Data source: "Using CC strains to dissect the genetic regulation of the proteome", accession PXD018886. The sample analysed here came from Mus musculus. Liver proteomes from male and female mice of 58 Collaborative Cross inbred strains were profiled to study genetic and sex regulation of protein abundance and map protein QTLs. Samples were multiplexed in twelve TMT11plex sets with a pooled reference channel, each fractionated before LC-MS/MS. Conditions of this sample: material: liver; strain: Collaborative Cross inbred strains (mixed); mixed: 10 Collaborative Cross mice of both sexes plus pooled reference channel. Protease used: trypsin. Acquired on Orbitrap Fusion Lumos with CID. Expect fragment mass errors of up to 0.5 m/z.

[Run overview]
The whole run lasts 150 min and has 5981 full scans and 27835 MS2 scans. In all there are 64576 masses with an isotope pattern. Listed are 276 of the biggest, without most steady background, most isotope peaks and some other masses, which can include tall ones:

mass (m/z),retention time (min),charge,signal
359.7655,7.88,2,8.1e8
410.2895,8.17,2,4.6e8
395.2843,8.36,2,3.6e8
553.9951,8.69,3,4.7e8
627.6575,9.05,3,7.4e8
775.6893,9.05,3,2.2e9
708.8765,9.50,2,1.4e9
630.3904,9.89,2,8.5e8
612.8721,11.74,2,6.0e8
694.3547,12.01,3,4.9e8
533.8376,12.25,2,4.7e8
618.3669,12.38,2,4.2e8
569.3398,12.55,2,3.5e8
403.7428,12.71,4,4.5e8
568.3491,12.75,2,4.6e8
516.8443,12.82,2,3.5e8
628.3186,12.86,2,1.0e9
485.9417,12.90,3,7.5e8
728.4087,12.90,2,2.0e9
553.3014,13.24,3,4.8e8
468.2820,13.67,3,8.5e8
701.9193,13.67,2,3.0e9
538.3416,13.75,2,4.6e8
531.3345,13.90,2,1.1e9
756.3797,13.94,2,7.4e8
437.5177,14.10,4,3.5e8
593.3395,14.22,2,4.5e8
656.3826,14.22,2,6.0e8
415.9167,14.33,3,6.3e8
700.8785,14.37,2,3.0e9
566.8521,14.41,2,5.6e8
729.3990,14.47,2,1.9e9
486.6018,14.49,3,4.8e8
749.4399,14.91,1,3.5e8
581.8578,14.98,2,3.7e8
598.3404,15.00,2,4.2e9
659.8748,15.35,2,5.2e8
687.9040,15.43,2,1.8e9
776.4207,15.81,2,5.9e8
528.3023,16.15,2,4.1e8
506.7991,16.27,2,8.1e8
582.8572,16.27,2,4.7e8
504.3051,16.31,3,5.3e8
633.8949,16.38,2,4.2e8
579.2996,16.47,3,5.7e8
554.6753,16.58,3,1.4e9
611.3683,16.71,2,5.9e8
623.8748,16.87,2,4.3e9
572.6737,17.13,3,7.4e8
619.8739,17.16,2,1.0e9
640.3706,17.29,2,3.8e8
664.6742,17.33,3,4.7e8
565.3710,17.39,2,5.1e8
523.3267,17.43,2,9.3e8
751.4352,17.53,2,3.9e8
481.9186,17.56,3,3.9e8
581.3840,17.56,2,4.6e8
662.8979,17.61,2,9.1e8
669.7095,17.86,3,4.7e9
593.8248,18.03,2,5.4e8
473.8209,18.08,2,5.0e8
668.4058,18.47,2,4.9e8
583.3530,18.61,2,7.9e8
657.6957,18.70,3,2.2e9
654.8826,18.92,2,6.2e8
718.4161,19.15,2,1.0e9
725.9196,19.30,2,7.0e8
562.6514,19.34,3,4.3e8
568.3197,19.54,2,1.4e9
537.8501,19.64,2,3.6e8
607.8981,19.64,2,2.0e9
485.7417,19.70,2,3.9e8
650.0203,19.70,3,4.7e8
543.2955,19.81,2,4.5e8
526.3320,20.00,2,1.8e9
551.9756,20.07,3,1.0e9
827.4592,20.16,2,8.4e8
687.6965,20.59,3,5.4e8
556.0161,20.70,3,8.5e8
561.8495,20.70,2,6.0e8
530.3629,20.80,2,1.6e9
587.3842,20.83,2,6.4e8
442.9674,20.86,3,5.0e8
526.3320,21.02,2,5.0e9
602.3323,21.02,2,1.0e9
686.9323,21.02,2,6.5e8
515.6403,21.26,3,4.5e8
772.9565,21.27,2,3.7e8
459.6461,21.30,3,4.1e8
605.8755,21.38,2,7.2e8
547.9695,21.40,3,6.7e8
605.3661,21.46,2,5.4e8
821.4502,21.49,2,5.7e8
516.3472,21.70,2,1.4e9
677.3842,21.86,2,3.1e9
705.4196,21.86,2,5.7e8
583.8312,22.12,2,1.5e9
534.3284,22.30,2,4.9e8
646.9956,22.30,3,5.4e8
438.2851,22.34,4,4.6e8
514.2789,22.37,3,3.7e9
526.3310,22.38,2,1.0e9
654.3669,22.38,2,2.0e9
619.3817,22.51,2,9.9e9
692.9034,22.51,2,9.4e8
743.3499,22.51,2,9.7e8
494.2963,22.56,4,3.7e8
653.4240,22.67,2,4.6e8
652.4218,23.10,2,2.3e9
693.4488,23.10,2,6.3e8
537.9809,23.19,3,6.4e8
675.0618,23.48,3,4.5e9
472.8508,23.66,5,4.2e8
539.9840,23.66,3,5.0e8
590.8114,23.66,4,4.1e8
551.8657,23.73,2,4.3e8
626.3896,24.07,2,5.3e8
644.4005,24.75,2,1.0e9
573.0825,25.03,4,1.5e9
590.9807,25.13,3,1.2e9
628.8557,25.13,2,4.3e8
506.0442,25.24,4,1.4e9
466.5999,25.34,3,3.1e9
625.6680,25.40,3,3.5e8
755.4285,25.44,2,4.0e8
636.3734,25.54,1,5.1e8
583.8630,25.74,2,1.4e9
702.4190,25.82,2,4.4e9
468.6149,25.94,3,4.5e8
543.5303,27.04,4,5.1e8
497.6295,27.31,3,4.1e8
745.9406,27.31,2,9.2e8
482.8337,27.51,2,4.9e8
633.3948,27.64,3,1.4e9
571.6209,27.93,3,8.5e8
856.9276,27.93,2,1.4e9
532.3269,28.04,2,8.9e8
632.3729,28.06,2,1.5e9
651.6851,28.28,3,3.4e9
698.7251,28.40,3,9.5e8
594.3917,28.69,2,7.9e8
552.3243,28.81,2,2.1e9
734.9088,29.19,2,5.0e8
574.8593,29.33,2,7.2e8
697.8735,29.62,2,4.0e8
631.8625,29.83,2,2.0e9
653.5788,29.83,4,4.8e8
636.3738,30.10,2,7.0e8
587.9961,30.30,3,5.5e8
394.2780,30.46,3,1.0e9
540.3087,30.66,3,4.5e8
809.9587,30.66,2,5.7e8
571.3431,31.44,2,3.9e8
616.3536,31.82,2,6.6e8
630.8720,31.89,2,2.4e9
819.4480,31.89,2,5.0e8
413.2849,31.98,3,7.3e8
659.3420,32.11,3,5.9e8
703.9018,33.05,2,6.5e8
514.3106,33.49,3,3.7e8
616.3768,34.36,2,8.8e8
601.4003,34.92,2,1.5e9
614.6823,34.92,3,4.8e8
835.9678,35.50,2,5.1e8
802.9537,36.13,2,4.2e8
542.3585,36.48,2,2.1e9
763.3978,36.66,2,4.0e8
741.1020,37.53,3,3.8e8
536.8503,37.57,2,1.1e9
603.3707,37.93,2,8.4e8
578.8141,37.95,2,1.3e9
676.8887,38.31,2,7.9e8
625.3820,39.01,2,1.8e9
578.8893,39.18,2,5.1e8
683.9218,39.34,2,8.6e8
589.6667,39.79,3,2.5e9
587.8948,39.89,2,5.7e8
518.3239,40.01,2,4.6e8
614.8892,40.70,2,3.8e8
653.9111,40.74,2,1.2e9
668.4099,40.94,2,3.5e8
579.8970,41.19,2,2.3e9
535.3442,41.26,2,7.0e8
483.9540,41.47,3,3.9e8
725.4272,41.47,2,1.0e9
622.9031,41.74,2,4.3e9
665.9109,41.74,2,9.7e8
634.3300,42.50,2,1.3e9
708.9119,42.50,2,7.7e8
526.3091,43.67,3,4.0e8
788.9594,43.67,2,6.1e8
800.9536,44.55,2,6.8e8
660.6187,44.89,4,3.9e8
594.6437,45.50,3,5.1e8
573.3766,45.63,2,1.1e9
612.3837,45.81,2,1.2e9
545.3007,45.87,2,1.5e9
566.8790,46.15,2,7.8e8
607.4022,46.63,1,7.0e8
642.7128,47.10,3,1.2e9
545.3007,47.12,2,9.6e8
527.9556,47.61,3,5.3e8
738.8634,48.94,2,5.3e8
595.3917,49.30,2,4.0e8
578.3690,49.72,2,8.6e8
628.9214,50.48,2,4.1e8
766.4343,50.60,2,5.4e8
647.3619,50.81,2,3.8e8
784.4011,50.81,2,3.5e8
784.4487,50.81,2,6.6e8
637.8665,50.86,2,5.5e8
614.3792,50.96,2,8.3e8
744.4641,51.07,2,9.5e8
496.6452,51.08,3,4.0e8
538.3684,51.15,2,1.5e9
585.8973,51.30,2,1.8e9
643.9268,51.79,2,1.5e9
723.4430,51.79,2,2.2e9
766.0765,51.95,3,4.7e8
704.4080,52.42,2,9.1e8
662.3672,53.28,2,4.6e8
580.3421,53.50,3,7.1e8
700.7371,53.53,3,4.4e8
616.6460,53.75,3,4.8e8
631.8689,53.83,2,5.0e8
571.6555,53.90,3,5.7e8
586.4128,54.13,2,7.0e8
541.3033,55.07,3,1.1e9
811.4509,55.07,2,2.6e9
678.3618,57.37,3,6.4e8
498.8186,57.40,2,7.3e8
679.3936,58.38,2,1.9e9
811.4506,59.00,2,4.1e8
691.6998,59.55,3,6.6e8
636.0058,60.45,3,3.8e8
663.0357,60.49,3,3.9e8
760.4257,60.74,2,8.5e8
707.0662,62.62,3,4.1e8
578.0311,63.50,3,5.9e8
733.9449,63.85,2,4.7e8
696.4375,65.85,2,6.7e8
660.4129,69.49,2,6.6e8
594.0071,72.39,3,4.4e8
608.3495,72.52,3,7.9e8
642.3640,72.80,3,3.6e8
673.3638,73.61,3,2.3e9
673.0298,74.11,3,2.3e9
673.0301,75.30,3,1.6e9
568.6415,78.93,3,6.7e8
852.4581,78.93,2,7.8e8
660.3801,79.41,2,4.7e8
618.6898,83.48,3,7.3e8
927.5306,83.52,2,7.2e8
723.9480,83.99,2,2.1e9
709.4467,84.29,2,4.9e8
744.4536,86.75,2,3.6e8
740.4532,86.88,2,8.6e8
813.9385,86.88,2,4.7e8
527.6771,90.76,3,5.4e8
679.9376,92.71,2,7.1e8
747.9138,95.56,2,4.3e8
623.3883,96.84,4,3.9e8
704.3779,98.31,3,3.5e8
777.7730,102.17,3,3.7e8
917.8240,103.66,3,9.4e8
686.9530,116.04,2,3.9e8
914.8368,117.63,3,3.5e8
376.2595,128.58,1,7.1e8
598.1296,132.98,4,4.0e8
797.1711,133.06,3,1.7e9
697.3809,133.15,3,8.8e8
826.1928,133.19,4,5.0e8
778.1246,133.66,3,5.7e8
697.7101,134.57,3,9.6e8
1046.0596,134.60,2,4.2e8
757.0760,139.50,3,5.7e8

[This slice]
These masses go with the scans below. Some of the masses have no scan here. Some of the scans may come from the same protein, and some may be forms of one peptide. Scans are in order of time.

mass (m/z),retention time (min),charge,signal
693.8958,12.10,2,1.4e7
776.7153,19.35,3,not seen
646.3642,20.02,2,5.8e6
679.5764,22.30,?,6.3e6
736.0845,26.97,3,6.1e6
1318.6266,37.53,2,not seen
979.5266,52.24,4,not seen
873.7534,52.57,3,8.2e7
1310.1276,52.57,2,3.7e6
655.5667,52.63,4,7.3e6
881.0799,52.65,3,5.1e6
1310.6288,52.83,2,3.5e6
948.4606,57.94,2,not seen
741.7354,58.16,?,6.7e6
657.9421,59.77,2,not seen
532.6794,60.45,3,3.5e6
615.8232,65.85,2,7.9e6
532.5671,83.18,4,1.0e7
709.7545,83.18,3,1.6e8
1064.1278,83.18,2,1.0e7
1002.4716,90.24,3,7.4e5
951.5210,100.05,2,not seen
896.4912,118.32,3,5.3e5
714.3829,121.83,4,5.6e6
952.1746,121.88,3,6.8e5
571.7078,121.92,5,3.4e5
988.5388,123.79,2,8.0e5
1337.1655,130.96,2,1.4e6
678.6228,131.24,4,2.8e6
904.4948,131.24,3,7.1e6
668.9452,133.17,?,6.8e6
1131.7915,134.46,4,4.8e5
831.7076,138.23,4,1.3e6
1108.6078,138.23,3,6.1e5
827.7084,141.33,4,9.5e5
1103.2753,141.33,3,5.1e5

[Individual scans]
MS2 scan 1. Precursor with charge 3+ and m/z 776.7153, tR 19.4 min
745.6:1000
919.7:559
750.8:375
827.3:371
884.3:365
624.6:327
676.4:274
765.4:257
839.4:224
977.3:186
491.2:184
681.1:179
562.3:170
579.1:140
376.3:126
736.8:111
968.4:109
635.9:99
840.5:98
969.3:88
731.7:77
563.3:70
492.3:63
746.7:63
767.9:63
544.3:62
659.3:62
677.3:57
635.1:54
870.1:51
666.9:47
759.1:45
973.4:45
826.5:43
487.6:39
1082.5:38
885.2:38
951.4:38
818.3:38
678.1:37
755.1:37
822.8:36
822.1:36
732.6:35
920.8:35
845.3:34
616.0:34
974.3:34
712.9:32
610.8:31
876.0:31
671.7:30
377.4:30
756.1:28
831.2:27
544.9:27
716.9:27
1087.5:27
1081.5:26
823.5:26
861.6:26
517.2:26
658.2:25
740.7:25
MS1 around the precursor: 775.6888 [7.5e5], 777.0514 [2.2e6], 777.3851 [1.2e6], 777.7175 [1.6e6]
Ranked matches:
- (tmt)-HYSDLQNC(cam)LEYNADK(tmt), probability 99%
Protein: Receptor activity-modifying protein 2 (Ramp2, Q9WUP0)
Peak identities: y1 376.3, y2 491.2, y3 562.3, y4 676.4, y5 839.4, y6 968.4, y7 1081.5, b5 845.3, b6 973.4, b7 1087.5, b8^2 624.6, b9^2 681.1, b10^2 745.6, b12^2 884.3, b13^2 919.7, b14^2 977.3, y4-NH3 659.3, y6-NH3 951.4, b10-NH3^2 or b10-H2O^2 736.8, b11^2 or b5-H2O 827.3, y1 isotope 377.4, y2 isotope 492.3, y3 isotope 563.3, y4 isotope 677.3, y5 isotope 840.5, b6 isotope 974.3

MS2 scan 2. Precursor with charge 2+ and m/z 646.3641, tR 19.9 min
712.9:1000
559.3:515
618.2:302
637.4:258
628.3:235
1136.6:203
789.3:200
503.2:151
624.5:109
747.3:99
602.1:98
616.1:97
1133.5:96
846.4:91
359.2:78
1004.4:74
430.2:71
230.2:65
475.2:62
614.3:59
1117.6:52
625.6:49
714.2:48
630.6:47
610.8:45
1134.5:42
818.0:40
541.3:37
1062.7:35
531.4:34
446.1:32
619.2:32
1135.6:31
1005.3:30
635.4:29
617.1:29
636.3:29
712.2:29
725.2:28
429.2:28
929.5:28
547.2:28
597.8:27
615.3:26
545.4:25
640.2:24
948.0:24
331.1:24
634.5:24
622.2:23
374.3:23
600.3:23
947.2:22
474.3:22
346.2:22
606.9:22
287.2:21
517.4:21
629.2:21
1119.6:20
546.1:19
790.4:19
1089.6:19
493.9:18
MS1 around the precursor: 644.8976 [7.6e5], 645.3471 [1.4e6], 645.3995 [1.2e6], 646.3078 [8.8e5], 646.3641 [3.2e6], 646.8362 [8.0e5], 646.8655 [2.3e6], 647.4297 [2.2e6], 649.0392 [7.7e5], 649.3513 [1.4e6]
Ranked matches:
- (tmt)-GSEPFVTGIR, probability 99%
Protein: Sec24 related gene family, member C (S. cerevisiae) (Sec24c, Q8CGF4)
Peak identities: y4 446.1, y5 545.4, y7 789.3, b1 287.2, b2 374.3, b3 503.2, b4 600.3, b5 747.3, b6 846.4, b8 1004.4, b9 1117.6, y4-NH3 429.2, b7-H2O 929.5, a2 346.2, a3 475.2, a9 1089.6, precursor-H2O^2 637.4, y7 isotope 790.4, b8 isotope 1005.3

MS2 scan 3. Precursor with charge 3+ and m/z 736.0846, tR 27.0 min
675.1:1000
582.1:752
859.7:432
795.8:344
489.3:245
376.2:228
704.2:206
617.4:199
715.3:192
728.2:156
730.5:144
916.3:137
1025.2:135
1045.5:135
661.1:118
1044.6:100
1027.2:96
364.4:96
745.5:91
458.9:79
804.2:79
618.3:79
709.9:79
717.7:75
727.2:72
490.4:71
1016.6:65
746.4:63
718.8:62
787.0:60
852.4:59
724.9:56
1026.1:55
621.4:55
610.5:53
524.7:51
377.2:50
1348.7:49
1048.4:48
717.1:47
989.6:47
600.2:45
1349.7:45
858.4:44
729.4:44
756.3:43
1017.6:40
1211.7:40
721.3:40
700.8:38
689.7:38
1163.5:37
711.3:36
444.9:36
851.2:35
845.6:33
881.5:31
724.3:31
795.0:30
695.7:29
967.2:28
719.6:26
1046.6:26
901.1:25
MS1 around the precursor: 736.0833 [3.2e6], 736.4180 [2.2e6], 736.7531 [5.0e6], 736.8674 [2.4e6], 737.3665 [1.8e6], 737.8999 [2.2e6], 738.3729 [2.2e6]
Ranked matches:
- (tmt)-K(tmt)AEEMDGEIQQLK(tmt), probability 99%
Protein: Guanylate-binding protein 8 (Gbp8, Q2V6D6)
Peak identities: y1 376.2, y2 489.3, y3 617.4, y4 745.5, y7 1044.6, b6^2 582.1, b7^2 610.5, b8 1348.7, b8^2 675.1, b10^2 795.8, b11^2 859.7, b12^2 916.3, y1 isotope 377.2, y2 isotope 490.4, y3 isotope 618.3, b8 isotope 1349.7

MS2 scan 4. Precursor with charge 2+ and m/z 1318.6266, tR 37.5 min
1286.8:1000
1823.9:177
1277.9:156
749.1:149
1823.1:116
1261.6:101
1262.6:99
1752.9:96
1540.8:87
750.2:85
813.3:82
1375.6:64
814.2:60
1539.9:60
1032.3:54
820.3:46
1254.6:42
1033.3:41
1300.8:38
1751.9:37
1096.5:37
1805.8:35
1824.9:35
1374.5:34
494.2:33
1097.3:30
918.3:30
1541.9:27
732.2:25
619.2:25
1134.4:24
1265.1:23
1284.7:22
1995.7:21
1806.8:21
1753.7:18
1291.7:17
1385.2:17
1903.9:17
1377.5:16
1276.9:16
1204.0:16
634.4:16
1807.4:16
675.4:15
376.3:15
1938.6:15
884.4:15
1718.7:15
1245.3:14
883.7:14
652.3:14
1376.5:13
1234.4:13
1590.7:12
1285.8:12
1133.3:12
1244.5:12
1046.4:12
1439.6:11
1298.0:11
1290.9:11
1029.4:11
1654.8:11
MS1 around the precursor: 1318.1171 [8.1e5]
Ranked matches:
- (tmt)-YTM(ox)GDAPDYDQSQWLNEK(tmt) at M+1, probability 98%
Protein: Glutathione S-transferase Mu 7 (Gstm7, Q80W21)
Peak identities: y1 376.3, y3 619.2, y4 732.2, y5 918.3, y8 1261.6, y10 1539.9, y12 1751.9, y13 1823.1, b2 494.2, b5 813.3, b8 1096.5, b10 1374.5, y13-NH3 1805.8, b8 isotope 1097.3, y8 isotope 1262.6, y13-NH3 isotope 1806.8

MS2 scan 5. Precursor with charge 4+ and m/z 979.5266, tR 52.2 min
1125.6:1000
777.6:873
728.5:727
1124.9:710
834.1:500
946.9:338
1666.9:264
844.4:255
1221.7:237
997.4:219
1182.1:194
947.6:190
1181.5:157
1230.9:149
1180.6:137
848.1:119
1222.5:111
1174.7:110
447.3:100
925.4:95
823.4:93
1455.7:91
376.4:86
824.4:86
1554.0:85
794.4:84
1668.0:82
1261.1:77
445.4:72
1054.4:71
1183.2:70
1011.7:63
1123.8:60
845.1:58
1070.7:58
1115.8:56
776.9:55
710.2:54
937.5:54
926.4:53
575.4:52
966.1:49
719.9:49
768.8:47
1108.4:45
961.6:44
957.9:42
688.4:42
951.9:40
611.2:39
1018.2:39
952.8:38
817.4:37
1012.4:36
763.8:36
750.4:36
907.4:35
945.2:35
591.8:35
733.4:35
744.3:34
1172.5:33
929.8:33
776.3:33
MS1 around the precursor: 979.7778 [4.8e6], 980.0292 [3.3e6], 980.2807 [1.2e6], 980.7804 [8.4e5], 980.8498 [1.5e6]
Ranked matches:
- (tmt)-SQPSSQPLQSGQVLPSATPTPAAPPTSQQELQAK(tmt), probability 99%
Protein: Nuclear receptor coactivator 5 (Ncoa5, Q91W39)
Peak identities: y1 376.4, y2 447.3, y3 575.4, y4 688.4, y5 817.4, y11 1455.7, y11^2 728.5, y12^2 763.8, y14^2 848.1, y16^2 946.9, y17^2 997.4, y20^2 1124.9, y21^2 1182.1, b2 445.4, b6 844.4, b8 1054.4, b13 1554.0, b13^2 777.6, b14 1666.9, b14^2 834.1, b17^2 961.6, b23^2 1230.9, b23-H2O^2 1221.7, b14 isotope 1668.0

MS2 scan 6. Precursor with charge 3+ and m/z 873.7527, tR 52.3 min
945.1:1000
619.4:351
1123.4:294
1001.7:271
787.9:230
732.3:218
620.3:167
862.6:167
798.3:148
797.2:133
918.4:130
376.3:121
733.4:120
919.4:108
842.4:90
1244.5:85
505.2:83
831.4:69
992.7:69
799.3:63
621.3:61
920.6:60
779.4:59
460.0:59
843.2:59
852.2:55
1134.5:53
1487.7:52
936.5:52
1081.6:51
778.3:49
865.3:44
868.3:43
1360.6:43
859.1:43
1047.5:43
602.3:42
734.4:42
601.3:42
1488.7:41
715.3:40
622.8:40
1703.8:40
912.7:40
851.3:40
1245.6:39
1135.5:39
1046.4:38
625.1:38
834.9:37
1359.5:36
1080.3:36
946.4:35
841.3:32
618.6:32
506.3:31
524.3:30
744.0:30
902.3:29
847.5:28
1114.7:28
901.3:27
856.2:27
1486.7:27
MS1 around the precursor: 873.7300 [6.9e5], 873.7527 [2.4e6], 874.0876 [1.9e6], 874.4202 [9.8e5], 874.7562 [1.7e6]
Ranked matches:
- (tmt)-YTMGDAPDYDQSQWLNEK(tmt), probability 99%
Protein: Glutathione S-transferase Mu 7 (Gstm7, Q80W21)
Peak identities: y1 376.3, y2 505.2, y3 619.4, y4 732.3, y5 918.4, y6 1046.4, b3 625.1, b5 797.2, b6 868.3, b8 1080.3, b11 1486.7, b11^2 744.0, y3-H2O 601.3, y3-NH3 602.3, y4-NH3 715.3, y5-NH3 901.3, y8-NH3 1244.5, b12-H2O^2 778.3, b13-H2O^2 842.4, y2 isotope 506.3, y3 isotope 620.3, y4 isotope 733.4, y8-NH3 isotope 1245.6

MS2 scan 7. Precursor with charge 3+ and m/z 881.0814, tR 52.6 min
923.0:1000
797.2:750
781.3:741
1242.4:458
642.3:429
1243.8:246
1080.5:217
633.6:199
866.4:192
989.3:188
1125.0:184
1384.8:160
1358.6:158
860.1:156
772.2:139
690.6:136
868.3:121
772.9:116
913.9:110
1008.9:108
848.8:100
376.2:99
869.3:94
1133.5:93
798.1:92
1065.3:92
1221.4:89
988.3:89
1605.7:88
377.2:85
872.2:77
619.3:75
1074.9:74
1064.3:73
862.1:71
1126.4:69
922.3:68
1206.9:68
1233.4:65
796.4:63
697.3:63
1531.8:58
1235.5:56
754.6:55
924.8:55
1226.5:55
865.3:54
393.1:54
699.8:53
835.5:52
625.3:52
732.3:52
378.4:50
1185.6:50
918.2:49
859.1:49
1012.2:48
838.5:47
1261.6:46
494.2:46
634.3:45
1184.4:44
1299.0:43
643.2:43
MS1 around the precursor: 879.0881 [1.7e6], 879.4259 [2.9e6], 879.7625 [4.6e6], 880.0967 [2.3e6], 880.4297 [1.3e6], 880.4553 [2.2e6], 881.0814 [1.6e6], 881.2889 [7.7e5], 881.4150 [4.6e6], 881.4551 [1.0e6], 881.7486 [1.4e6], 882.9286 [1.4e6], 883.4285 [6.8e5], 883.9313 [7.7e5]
Compared with scan 6, the neutral mass is about 21.99 Da heavier. Shared peaks include that scan's b3, b5, b6, b8, y1, y3 and y4.
Ranked matches:
- (tmt)-YTMGDAPDYDQSQWLNEK(tmt) with a sodium ion in place of a proton (+21.982 Da) (unlocalised), probability 90%
Protein: Glutathione S-transferase Mu 7 (Gstm7, Q80W21)
Peak identities: y1 376.2, y3 619.3, y4 732.3, y7 1133.5, y8 1261.6, y9^2 699.8, y10^2 781.3, y13^2 923.0, y15^2 1008.9, y16^2 1074.9, y17^2 1125.0, b1 393.1, b2 494.2, b3 625.3, b5 797.2, b6 868.3, b8 1080.5, y13-H2O^2 913.9, b5 isotope 798.1

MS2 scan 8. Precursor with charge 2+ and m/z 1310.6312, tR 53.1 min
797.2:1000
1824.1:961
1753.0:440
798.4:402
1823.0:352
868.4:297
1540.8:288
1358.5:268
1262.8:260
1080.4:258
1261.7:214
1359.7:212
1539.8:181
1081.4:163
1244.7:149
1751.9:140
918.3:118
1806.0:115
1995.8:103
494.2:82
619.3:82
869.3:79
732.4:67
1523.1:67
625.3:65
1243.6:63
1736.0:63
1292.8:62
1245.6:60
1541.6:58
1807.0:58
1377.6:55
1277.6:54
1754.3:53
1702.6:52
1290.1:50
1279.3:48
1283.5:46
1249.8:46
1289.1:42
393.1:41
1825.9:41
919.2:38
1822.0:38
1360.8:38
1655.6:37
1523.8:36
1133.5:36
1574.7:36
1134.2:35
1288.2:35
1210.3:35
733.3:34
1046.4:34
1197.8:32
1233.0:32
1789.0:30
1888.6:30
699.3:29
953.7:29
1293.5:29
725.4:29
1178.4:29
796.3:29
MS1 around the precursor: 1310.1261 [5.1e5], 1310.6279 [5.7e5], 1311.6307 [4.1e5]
Against scan 6, the neutral mass is about 1.01 Da heavier. The peaks in common include that scan's b3, b5, b6, b8, y3, y4, y5 and y6.
Ranked matches:
- (tmt)-YTMGDAPDYDQ(deam)SQWLNEK(tmt), probability 85%
- none of these, probability 15%
Protein: Glutathione S-transferase Mu 7 (Gstm7, Q80W21)
Peak identities: y3 619.3, y4 732.4, y5 918.3, y6 1046.4, y7 1133.5, y8 1262.8, y9 1377.6, y10 1540.8, y11 1655.6, y12 1753.0, y13 1824.1, y15 1995.8, b1 393.1, b2 494.2, b3 625.3, b5 797.2, b6 868.4, b8 1080.4, b9 1243.6, b10 1358.5, b12 1574.7, b13 1702.6, b14 1888.6, y8-H2O 1244.7, y13-H2O 1806.0, y4 isotope 733.3, b5 isotope 798.4, b6 isotope 869.3, y5 isotope 919.2, b8 isotope 1081.4, b10 isotope 1359.7, y10 isotope 1541.6, y13-H2O isotope 1807.0

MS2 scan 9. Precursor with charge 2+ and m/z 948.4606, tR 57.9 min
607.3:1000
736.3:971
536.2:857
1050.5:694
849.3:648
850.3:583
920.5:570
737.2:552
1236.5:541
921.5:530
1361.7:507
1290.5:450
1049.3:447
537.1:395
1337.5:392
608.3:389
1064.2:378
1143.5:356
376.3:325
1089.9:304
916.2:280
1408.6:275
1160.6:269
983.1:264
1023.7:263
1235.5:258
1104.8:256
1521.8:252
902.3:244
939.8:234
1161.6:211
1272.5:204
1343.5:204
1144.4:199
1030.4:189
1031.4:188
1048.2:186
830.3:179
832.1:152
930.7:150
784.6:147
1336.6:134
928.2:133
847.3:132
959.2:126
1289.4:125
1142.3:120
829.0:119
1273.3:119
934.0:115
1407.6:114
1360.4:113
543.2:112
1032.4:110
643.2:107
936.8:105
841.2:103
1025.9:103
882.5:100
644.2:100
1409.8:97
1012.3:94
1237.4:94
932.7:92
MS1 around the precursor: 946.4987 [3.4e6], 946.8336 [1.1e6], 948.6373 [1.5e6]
Ranked matches:
- TNLC(cam)ATWEALEAC(cam)K(tmt), probability 99%
Protein: Aldo-keto reductase family 1 member D1 (Akr1d1, Q8VCX1)
Peak identities: y1 376.3, y2 536.2, y3 607.3, y4 736.3, y5 849.3, y6 920.5, y7 1049.3, y8 1235.5, y9 1336.6, y10 1407.6, y11^2 784.6, y12^2 841.2, b7 847.3, b10 1160.6, b11 1289.4, b12 1360.4, b5-NH3 543.2, b6-H2O 643.2, b7-NH3 830.3, b8-NH3 959.2, b9-NH3 1030.4, b11-NH3 1272.5, b12-NH3 1343.5, y2 isotope 537.1, y3 isotope 608.3, y4 isotope 737.2, b10 isotope 1161.6, b11-NH3 isotope 1273.3

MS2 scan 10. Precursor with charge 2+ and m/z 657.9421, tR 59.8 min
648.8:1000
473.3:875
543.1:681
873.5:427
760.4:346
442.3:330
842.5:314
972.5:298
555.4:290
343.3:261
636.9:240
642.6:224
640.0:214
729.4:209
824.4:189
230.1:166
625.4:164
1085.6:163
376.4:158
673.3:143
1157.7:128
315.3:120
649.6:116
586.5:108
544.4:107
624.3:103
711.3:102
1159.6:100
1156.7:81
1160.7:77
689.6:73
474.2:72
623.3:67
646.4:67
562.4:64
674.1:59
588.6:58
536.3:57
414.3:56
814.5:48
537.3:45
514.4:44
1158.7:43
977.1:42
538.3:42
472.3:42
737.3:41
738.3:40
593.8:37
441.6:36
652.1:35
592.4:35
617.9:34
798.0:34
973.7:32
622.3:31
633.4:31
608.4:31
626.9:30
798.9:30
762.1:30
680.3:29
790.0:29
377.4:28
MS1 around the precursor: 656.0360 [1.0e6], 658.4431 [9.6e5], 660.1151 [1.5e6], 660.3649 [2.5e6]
Ranked matches:
- (tmt)-LVLSSLPK(tmt), probability 99%
Protein: Steroid hormone receptor ERR1 (Esrra, O08580)
Peak identities: y1 376.4, y2 473.3, y3 586.5, y4 673.3, y5 760.4, y6 873.5, y7 972.5, b1 343.3, b2 442.3, b3 555.4, b4 642.6, b5 729.4, b6 842.5, b4-H2O 624.3, b5-H2O 711.3, b6-H2O 824.4, a1 315.3, a2 414.3, a6 814.5, precursor-H2O^2 648.8, y1 isotope 377.4, y2 isotope 474.2, y4 isotope 674.1, y7 isotope 973.7

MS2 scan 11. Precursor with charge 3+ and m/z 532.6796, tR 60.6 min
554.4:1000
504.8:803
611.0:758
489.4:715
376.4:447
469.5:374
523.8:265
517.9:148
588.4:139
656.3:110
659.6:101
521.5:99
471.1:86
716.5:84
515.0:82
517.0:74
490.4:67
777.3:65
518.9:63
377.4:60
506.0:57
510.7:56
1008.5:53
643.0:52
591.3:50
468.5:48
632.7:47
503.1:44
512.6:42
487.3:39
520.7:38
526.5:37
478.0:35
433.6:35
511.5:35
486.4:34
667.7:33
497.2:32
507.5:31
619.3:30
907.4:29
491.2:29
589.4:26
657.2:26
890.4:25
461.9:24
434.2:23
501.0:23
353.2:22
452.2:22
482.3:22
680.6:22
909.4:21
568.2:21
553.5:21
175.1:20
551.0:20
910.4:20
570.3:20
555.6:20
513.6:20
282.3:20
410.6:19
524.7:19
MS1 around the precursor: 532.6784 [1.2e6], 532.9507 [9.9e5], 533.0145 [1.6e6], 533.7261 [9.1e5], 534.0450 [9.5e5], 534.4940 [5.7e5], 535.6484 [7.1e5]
Ranked matches:
- (tmt)-QAQVPLAAVIK(tmt), probability 99%
Protein: Sec24 related gene family, member C (S. cerevisiae) (Sec24c, Q8CGF4)
Peak identities: y1 376.4, y2 489.4, y3 588.4, y4 659.6, y7^2 471.1, b4 656.3, b7^2 469.5, b8 1008.5, b8^2 504.8, b9^2 554.4, b10^2 611.0, y2 isotope 490.4, y3 isotope 589.4, b4 isotope 657.2

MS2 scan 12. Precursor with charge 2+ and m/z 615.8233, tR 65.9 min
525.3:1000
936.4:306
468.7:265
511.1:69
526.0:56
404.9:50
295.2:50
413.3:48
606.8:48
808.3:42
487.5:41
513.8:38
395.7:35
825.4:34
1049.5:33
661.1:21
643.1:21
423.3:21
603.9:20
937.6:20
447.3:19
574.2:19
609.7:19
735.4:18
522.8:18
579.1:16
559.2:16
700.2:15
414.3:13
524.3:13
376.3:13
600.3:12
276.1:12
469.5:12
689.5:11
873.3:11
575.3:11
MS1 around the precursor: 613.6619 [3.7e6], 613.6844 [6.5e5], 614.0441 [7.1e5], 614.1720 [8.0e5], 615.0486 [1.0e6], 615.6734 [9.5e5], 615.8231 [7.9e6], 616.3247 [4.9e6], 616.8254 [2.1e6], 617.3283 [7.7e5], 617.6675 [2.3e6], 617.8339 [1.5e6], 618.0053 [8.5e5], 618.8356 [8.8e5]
Ranked matches:
- (tmt)-ALC(cam)SFQIY, probability 99%
Protein: Cystatin-C (Cst3, P21460)
Peak identities: y2 295.2, y3 423.3, b4 661.1, b5 808.3, b6 936.4, b6^2 468.7, b7 1049.5, b4-H2O 643.1, precursor-H2O^2 606.8, b6 isotope 937.6

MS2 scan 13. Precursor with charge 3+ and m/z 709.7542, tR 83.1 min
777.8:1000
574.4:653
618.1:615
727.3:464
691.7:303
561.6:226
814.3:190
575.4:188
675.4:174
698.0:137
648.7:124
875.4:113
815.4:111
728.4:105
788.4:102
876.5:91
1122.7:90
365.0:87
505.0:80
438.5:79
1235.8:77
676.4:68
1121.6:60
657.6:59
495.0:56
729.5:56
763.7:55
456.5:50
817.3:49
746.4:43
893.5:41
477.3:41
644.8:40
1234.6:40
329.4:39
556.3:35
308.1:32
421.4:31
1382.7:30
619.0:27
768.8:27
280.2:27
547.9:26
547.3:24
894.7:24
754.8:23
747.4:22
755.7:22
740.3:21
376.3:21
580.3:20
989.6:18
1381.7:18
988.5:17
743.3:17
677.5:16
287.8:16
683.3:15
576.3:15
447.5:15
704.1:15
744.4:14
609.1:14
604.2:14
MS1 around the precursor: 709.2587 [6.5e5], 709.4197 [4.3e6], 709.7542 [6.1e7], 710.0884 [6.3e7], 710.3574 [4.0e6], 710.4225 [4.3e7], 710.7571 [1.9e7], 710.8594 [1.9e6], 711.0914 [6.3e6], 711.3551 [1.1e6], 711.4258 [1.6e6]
Ranked matches:
- (tmt)-PVSTEAPPIIFATPTK(tmt), probability 99%
Protein: Cytochrome c oxidase subunit 7A2-like, mitochondrial (Cox7a2l, Q99KD6)
Peak identities: y1 376.3, y2 477.3, y3 574.4, y4 675.4, y5 746.4, b6 814.3, b8^2 505.0, b9 1121.6, b9^2 561.6, b10 1234.6, b10^2 618.1, b11 1381.7, b11^2 691.7, b12^2 727.3, b13^2 777.8, y3-H2O 556.3, y6-H2O 875.4, y10-H2O^2 or y10-NH3^2 648.7, y3 isotope 575.4, y4 isotope 676.4, y5 isotope 747.4, b6 isotope 815.4

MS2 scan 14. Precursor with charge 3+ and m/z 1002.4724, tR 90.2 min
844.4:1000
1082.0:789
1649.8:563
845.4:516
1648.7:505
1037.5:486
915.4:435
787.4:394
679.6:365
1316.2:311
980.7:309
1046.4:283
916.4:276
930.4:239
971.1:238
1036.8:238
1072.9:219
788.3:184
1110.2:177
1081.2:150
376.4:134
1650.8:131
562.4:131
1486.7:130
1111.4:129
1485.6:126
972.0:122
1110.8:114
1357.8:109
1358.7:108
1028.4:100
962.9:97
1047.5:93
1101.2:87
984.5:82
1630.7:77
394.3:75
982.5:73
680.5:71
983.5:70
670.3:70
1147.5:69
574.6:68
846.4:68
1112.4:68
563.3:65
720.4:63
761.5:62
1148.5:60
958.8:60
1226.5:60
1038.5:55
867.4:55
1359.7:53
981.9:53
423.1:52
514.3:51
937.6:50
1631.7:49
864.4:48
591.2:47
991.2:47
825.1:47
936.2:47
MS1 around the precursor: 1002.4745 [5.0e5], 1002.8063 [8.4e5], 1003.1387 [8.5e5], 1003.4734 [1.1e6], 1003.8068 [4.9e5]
Ranked matches:
- (tmt)-MTEEFDEDSGDYPLTMAGPQWK(tmt), probability 99%
Protein: Cohesin subunit SA-2 (Stag2, O35638)
Peak identities: y1 376.4, y2 562.4, y4 787.4, y4^2 394.3, y5 844.4, y6 915.4, y7 1046.4, y8 1147.5, y10 1357.8, y10^2 679.6, b3 591.2, b4 720.4, b5 867.4, b6 982.5, b7 1111.4, b8 1226.5, b11 1485.6, b12 1648.7, b14^2 930.4, b15^2 980.7, b17^2 1081.2, b18^2 1110.2, y7-H2O 1028.4, b12-H2O 1630.7, b13-H2O^2 864.4, b16-H2O^2 1036.8, b18-H2O^2 1101.2, b17-H2O^2 or b17-NH3^2 1072.9, y4 isotope 788.3, y5 isotope 845.4, y6 isotope 916.4, y7 isotope 1047.5, b7 isotope 1112.4, y8 isotope 1148.5, y10 isotope 1358.7, b11 isotope 1486.7, b12-H2O isotope 1631.7, b12 isotope 1649.8

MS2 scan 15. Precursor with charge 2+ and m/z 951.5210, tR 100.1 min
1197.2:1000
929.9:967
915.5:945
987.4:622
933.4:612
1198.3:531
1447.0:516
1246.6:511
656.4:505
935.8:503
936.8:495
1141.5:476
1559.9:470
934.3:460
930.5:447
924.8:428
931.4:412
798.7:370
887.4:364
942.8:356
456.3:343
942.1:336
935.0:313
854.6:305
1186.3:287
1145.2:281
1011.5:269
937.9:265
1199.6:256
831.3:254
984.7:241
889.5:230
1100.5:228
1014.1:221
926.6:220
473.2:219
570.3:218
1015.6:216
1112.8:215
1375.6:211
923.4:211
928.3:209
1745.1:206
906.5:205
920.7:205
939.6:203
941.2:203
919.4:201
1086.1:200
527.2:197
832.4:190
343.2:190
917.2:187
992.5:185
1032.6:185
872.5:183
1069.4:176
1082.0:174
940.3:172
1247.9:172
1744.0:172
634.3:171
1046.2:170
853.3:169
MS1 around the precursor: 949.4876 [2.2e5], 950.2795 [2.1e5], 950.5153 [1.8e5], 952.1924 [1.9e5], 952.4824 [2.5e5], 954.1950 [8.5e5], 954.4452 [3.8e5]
Ranked matches:
- (tmt)-LLAESEDLVTELQGR, probability 99%
Protein: NAD-dependent protein deacetylase sirtuin-7 (Sirt7, Q8BKJ9)
Peak identities: y4 473.2, y8 915.5, y11 1246.6, y12 1375.6, y13 1447.0, y14 1559.9, b1 343.2, b2 456.3, b3 527.2, b4 656.4, b6 872.5, b7 987.4, b8 1100.5, b9 1199.6, b6-H2O 854.6, precursor-H2O^2 942.8

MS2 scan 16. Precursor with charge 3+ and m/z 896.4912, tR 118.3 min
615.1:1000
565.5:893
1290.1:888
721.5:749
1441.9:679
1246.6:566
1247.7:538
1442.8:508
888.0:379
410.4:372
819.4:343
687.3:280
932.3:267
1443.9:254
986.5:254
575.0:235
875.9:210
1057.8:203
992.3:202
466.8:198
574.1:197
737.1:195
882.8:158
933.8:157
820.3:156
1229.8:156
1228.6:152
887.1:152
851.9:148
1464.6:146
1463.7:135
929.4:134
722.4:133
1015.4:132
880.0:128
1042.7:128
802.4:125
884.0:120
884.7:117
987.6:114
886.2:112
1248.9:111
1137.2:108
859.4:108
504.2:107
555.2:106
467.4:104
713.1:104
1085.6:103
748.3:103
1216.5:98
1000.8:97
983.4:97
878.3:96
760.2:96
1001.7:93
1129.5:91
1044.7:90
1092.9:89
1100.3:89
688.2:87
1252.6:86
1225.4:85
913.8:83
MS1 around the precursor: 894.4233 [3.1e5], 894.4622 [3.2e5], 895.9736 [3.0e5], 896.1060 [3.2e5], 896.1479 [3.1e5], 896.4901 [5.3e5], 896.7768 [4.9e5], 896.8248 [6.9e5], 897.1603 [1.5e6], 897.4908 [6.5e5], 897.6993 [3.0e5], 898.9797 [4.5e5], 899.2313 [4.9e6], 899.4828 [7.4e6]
Ranked matches:
- (tmt)-ATFAQALQSVPETQVSILDNGLR, probability 90%
Protein: Cytochrome b-c1 complex subunit 1, mitochondrial (Uqcrc1, Q9CZ13)
Peak identities: y6 687.3, y9 986.5, y13^2 721.5, y16^2 878.3, b5 748.3, b6 819.4, b7 932.3, b10 1246.6, b12^2 737.1, b14^2 851.9, b18^2 1057.8, b6-NH3 802.4, b10-H2O 1228.6, y6 isotope 688.2, b6 isotope 820.3, y9 isotope 987.6, b10 isotope 1247.7

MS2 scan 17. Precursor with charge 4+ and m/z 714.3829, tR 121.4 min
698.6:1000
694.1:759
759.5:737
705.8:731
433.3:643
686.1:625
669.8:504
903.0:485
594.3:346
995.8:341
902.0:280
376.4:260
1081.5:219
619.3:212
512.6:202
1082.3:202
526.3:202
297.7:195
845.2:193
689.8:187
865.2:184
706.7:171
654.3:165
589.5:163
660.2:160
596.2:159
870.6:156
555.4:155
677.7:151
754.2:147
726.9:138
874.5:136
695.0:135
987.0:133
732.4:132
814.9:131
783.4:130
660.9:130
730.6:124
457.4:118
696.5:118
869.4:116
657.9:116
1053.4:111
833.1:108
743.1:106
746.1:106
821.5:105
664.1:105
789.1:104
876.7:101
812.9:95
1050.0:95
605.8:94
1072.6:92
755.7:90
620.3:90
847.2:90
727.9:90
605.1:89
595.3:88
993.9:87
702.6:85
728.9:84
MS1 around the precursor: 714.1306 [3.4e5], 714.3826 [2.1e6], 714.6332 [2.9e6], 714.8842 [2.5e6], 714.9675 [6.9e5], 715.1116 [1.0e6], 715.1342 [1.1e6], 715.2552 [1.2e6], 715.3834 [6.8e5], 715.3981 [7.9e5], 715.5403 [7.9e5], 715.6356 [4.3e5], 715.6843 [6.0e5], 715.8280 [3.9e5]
Ranked matches:
- (tmt)-LNHVGDWGTQFGM(ox)LIAHLQDK(tmt), probability 99%
Protein: Arginine--tRNA ligase, cytoplasmic (Rars1, Q9D0I9)
Peak identities: y3 619.3, y4 732.4, y5 869.4, y10^2 686.1, y11^2 759.5, y14^2 903.0, y15^2 995.8, y17^2 1081.5, b2 457.4, b3 594.3, b3^2 297.7, b6^2 433.3, b7^2 526.3, b10^2 669.8, b11^2 743.1, b13^2 845.2, b3 isotope 595.3, y3 isotope 620.3

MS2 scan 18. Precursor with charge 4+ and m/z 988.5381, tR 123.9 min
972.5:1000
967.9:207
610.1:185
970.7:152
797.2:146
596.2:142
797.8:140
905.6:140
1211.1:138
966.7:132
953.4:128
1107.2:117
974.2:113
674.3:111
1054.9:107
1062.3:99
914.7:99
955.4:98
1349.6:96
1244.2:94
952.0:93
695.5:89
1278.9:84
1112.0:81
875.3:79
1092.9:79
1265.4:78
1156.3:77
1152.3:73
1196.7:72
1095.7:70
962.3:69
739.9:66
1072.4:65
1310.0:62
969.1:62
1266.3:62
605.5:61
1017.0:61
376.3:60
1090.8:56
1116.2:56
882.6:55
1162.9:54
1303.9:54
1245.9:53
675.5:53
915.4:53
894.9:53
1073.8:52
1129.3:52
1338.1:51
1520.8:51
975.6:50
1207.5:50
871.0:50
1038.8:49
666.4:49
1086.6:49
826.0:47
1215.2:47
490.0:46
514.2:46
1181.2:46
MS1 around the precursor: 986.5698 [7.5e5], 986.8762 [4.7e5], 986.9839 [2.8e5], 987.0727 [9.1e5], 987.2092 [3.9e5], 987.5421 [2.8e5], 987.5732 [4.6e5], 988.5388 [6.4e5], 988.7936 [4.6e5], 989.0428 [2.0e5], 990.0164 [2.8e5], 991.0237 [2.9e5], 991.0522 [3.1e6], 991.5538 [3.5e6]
Ranked matches:
- (tmt)-IK(tmt)ENFQIFDFSLTEEEM(ox)K(tmt)DIDALNK(tmt) at M+1, probability 99%
Protein: Aldo-keto reductase family 1 member D1 (Akr1d1, Q8VCX1)
Peak identities: y1 376.3, y4 674.3, y10^2 826.0, y12^2 955.4, y14^2 1062.3, b5 1090.8, b6^2 610.1, b7^2 666.4, b8^2 739.9, b9^2 797.8, b10^2 871.0, b11^2 914.7, b16^2 1215.2, b20^3 1054.9, b18-H2O^3 972.5, y19-H2O^3 or b11-H2O^2 905.6

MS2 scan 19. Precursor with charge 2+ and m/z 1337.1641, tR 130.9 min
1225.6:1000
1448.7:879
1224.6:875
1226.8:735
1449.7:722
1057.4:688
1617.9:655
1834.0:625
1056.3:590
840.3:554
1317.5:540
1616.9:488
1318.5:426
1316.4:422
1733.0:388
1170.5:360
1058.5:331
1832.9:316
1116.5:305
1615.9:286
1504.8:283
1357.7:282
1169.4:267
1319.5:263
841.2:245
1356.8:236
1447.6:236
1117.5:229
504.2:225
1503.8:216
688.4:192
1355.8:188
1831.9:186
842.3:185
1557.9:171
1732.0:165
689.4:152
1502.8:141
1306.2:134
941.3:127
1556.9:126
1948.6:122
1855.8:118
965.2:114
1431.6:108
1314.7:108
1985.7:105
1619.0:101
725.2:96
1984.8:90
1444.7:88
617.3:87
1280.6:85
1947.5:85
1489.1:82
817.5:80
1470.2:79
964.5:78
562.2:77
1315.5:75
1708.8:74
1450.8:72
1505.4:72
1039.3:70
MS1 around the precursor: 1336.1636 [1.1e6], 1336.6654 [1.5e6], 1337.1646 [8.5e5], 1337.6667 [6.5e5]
Ranked matches: no reliable match

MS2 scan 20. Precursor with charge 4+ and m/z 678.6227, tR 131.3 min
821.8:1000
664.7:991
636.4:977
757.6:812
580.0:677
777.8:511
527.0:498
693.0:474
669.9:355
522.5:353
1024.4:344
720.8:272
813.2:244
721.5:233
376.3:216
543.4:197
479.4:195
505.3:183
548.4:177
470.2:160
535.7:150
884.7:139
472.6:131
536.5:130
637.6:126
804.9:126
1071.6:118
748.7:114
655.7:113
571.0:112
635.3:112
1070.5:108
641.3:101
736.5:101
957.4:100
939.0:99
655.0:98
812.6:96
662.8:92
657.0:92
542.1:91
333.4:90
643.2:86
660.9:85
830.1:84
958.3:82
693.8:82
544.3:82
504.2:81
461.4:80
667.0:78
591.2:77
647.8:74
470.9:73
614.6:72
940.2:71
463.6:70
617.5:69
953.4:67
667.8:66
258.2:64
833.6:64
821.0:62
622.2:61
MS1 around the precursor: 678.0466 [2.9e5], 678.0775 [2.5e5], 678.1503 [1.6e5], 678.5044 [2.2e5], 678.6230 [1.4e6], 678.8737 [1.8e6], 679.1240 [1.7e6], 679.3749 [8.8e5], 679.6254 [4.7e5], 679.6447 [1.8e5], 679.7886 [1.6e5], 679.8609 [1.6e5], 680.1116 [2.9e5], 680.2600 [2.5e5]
Ranked matches:
- (tmt)-LSLPTDTLQELLDVHAAC(cam)EK(tmt), probability 85%
- (tmt)-LSLPTDTIQELLDVHAAC(cam)EK(tmt), probability 15%
Mass alone cannot separate the I and L versions.
Protein: Guanylate-binding protein 8 (Gbp8, Q2V6D6)
Peak identities for the first candidate: y1 376.3, y2 505.3, y3^2 333.4, y4 736.5, y7^2 522.5, y9^2 636.4, y10^2 693.0, y11^2 757.6, y12^2 821.8, b3 543.4, b7 957.4, b8 1070.5, b10^2 664.7, b11^2 720.8, b12^2 777.8, b14^2 884.7, b15^2 953.4, b17^2 1024.4, b3 isotope 544.3

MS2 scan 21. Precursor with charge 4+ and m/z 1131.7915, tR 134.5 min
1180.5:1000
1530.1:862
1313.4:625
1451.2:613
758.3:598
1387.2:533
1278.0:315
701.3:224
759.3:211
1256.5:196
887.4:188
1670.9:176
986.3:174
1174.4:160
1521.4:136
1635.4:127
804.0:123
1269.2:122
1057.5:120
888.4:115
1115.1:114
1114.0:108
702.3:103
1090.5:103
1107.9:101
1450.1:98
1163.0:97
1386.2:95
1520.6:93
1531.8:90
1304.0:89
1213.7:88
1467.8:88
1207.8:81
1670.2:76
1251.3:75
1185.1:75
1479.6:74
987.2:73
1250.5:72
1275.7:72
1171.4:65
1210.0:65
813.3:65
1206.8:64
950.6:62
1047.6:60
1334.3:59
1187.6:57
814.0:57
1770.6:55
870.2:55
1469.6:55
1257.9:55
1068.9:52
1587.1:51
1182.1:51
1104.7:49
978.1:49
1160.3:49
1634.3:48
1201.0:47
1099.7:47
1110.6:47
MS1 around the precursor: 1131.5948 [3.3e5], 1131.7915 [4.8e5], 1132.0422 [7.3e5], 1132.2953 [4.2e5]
Ranked matches:
- (tmt)-EMQENDASMQNVVFDYLHATAFQGTPLAQAVEGPSENVR at M+1, probability 85%
- none of these, probability 15%
Protein: Cytochrome b-c1 complex subunit 1, mitochondrial (Uqcrc1, Q9CZ13)
Peak identities: y6 701.3, y7 758.3, y8 887.4, y9 986.3, y10 1057.5, y12 1256.5, y18^2 950.6, b22^2 1386.2, b23^2 1450.1, b27^2 1634.3, b28^2 1670.2, y8-NH3 870.2, b24-H2O^2 1469.6, a11 1479.6, b12^2 or y16-H2O^2 804.0, b21-NH3^2 or b21-H2O^2 1304.0, b25-NH3^2 or b25-H2O^2 1520.6, y6 isotope 702.3, y7 isotope 759.3, y8 isotope 888.4, y9 isotope 987.2

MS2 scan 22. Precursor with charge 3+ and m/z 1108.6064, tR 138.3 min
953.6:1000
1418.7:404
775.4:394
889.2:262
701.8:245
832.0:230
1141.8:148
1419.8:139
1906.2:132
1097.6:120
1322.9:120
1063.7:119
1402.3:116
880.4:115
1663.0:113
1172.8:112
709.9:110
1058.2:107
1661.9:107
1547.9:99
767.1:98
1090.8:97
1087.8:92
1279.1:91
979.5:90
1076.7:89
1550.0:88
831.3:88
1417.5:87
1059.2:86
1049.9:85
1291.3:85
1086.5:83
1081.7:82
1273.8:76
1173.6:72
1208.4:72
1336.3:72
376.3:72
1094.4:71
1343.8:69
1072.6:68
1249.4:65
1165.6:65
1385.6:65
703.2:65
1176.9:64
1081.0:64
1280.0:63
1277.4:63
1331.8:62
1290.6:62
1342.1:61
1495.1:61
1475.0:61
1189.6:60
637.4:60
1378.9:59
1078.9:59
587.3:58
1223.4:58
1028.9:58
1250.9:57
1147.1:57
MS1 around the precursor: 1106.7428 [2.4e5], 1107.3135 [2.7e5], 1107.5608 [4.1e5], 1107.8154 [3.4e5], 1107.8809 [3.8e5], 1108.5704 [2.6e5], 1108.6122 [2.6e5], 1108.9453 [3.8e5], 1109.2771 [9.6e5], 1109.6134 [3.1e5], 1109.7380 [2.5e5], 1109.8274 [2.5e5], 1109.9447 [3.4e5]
Ranked matches:
- (tmt)-K(tmt)PLISFEEFINEPLNDVLEM(ox)DK(tmt), probability 99%
Protein: Ubiquitin-protein ligase E3A (Ube3a, O08759)
Peak identities: y1 376.3, y5 880.4, y6 979.5, y7 1094.4, y8 1208.4, y10 1418.7, y10^2 709.9, y11 1547.9, y12 1661.9, y12^2 831.3, y16^2 1090.8, b1 587.3, b7 1273.8, b7^2 637.4, b8^2 701.8, b9 1550.0, b9^2 775.4, b11^2 889.2, b12 1906.2, b12^2 953.6, b18^2 1279.1, b19^2 1343.8, b20^2 1417.5, b21^2 1475.0, y16-H2O^2 1081.7, y10 isotope 1419.8

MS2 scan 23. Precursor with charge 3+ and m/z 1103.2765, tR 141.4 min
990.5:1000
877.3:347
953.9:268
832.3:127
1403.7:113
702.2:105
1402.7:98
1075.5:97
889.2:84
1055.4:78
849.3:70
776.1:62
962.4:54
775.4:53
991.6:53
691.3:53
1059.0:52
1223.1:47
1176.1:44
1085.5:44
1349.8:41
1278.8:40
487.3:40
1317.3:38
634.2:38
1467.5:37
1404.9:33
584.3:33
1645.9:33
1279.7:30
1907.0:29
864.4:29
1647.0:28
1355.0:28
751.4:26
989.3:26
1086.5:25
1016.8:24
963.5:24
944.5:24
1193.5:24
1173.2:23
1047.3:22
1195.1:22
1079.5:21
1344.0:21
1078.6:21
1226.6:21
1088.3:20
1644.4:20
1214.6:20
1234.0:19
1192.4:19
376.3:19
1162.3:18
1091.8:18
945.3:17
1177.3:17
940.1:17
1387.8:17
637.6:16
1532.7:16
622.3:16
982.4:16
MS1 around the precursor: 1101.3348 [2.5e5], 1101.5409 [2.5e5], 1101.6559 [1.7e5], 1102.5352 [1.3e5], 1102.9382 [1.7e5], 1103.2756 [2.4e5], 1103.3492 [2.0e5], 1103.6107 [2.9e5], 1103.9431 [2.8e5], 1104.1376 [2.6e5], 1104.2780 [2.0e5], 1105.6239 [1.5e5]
Against scan 22, the neutral mass is about 15.99 Da lighter. Shared peaks include scan 22's b9^2, b11^2, b19^2 and y1. Shifted by that mass: scan 22's y5 to 864.4, y7 to 1078.6, y12 to 1645.9.
Ranked matches:
- (tmt)-K(tmt)PLISFEEFINEPLNDVLEMDK(tmt), probability 99%
Protein: Ubiquitin-protein ligase E3A (Ube3a, O08759)
Peak identities: y1 376.3, y3 622.3, y4 751.4, y5 864.4, y7 1078.6, y12 1645.9, b9^2 775.4, b10^2 832.3, b11^2 889.2, b16^2 1173.2, b19^2 1344.0, b8^2 or y10^2 702.2, b12^2 or y14^2 953.9, y10 or b8 1402.7, y12 isotope 1647.0

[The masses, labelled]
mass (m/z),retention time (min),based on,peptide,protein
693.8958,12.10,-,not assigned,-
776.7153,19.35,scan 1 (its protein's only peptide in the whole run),(tmt)-HYSDLQNC(cam)LEYNADK(tmt),Ramp2 (rests on one peptide)
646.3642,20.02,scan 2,(tmt)-GSEPFVTGIR,Sec24c
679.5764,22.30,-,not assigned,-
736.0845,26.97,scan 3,(tmt)-K(tmt)AEEMDGEIQQLK(tmt),Gbp8
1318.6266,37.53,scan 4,(tmt)-YTM(ox)GDAPDYDQSQWLNEK(tmt) at M+1,Gstm7
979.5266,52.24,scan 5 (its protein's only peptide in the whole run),(tmt)-SQPSSQPLQSGQVLPSATPTPAAPPTSQQELQAK(tmt),Ncoa5 (rests on one peptide)
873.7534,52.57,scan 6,(tmt)-YTMGDAPDYDQSQWLNEK(tmt),Gstm7
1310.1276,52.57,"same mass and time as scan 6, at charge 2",(tmt)-YTMGDAPDYDQSQWLNEK(tmt),Gstm7
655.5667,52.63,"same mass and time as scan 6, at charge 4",(tmt)-YTMGDAPDYDQSQWLNEK(tmt),Gstm7
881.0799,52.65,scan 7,(tmt)-YTMGDAPDYDQSQWLNEK(tmt) with a sodium ion in place of a proton (+21.982 Da); the site is not settled,Gstm7
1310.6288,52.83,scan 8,(tmt)-YTMGDAPDYDQ(deam)SQWLNEK(tmt),Gstm7
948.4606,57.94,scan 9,TNLC(cam)ATWEALEAC(cam)K(tmt),Akr1d1
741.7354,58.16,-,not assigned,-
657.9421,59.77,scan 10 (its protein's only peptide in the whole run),(tmt)-LVLSSLPK(tmt),Esrra (rests on one peptide)
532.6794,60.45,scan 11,(tmt)-QAQVPLAAVIK(tmt),Sec24c
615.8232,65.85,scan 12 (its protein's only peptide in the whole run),(tmt)-ALC(cam)SFQIY,Cst3 (rests on one peptide)
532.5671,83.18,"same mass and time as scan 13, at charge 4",(tmt)-PVSTEAPPIIFATPTK(tmt),Cox7a2l
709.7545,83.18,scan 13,(tmt)-PVSTEAPPIIFATPTK(tmt),Cox7a2l
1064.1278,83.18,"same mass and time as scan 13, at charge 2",(tmt)-PVSTEAPPIIFATPTK(tmt),Cox7a2l
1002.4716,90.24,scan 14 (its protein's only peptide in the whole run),(tmt)-MTEEFDEDSGDYPLTMAGPQWK(tmt),Stag2 (rests on one peptide)
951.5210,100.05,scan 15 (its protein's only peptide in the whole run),(tmt)-LLAESEDLVTELQGR,Sirt7 (rests on one peptide)
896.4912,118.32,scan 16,(tmt)-ATFAQALQSVPETQVSILDNGLR,Uqcrc1
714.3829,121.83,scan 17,(tmt)-LNHVGDWGTQFGM(ox)LIAHLQDK(tmt),Rars1
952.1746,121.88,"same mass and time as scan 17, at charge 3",(tmt)-LNHVGDWGTQFGM(ox)LIAHLQDK(tmt),Rars1
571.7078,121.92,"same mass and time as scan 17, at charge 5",(tmt)-LNHVGDWGTQFGM(ox)LIAHLQDK(tmt),Rars1
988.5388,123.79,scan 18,(tmt)-IK(tmt)ENFQIFDFSLTEEEM(ox)K(tmt)DIDALNK(tmt) at M+1,Akr1d1
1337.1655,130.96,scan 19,not assigned,-
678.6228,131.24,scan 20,(tmt)-LSLPTDTLQELLDVHAAC(cam)EK(tmt),Gbp8
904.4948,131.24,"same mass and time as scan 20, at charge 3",(tmt)-LSLPTDTLQELLDVHAAC(cam)EK(tmt),Gbp8
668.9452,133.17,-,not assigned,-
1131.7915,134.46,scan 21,(tmt)-EMQENDASMQNVVFDYLHATAFQGTPLAQAVEGPSENVR at M+1,Uqcrc1
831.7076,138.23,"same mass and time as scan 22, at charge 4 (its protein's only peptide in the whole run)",(tmt)-K(tmt)PLISFEEFINEPLNDVLEM(ox)DK(tmt),Ube3a (rests on one peptide)
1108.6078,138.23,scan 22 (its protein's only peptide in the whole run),(tmt)-K(tmt)PLISFEEFINEPLNDVLEM(ox)DK(tmt),Ube3a (rests on one peptide)
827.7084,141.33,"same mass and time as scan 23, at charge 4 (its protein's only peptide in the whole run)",(tmt)-K(tmt)PLISFEEFINEPLNDVLEMDK(tmt),Ube3a (rests on one peptide)
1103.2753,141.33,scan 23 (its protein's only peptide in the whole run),(tmt)-K(tmt)PLISFEEFINEPLNDVLEMDK(tmt),Ube3a (rests on one peptide)

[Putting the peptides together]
- Scans 2 and 11: 2 peptides of Sec24 related gene family, member C (S. cerevisiae) (Sec24c, Q8CGF4). These scans cover residues 343-352 and 392-402 of its 1096 residues.
- Scans 3 and 20: 2 peptides of Guanylate-binding protein 8 (Gbp8, Q2V6D6). These scans cover residues 258-277 and 481-493 of its 525 residues.
- Scans 9 and 18: 2 peptides of Aldo-keto reductase family 1 member D1 (Akr1d1, Q8VCX1). These scans cover residues 144-157 and 279-303 of its 325 residues.
- Scans 16 and 21: 2 peptides of Cytochrome b-c1 complex subunit 1, mitochondrial (Uqcrc1, Q9CZ13). These scans cover residues 36-58 and 171-209 of its 480 residues.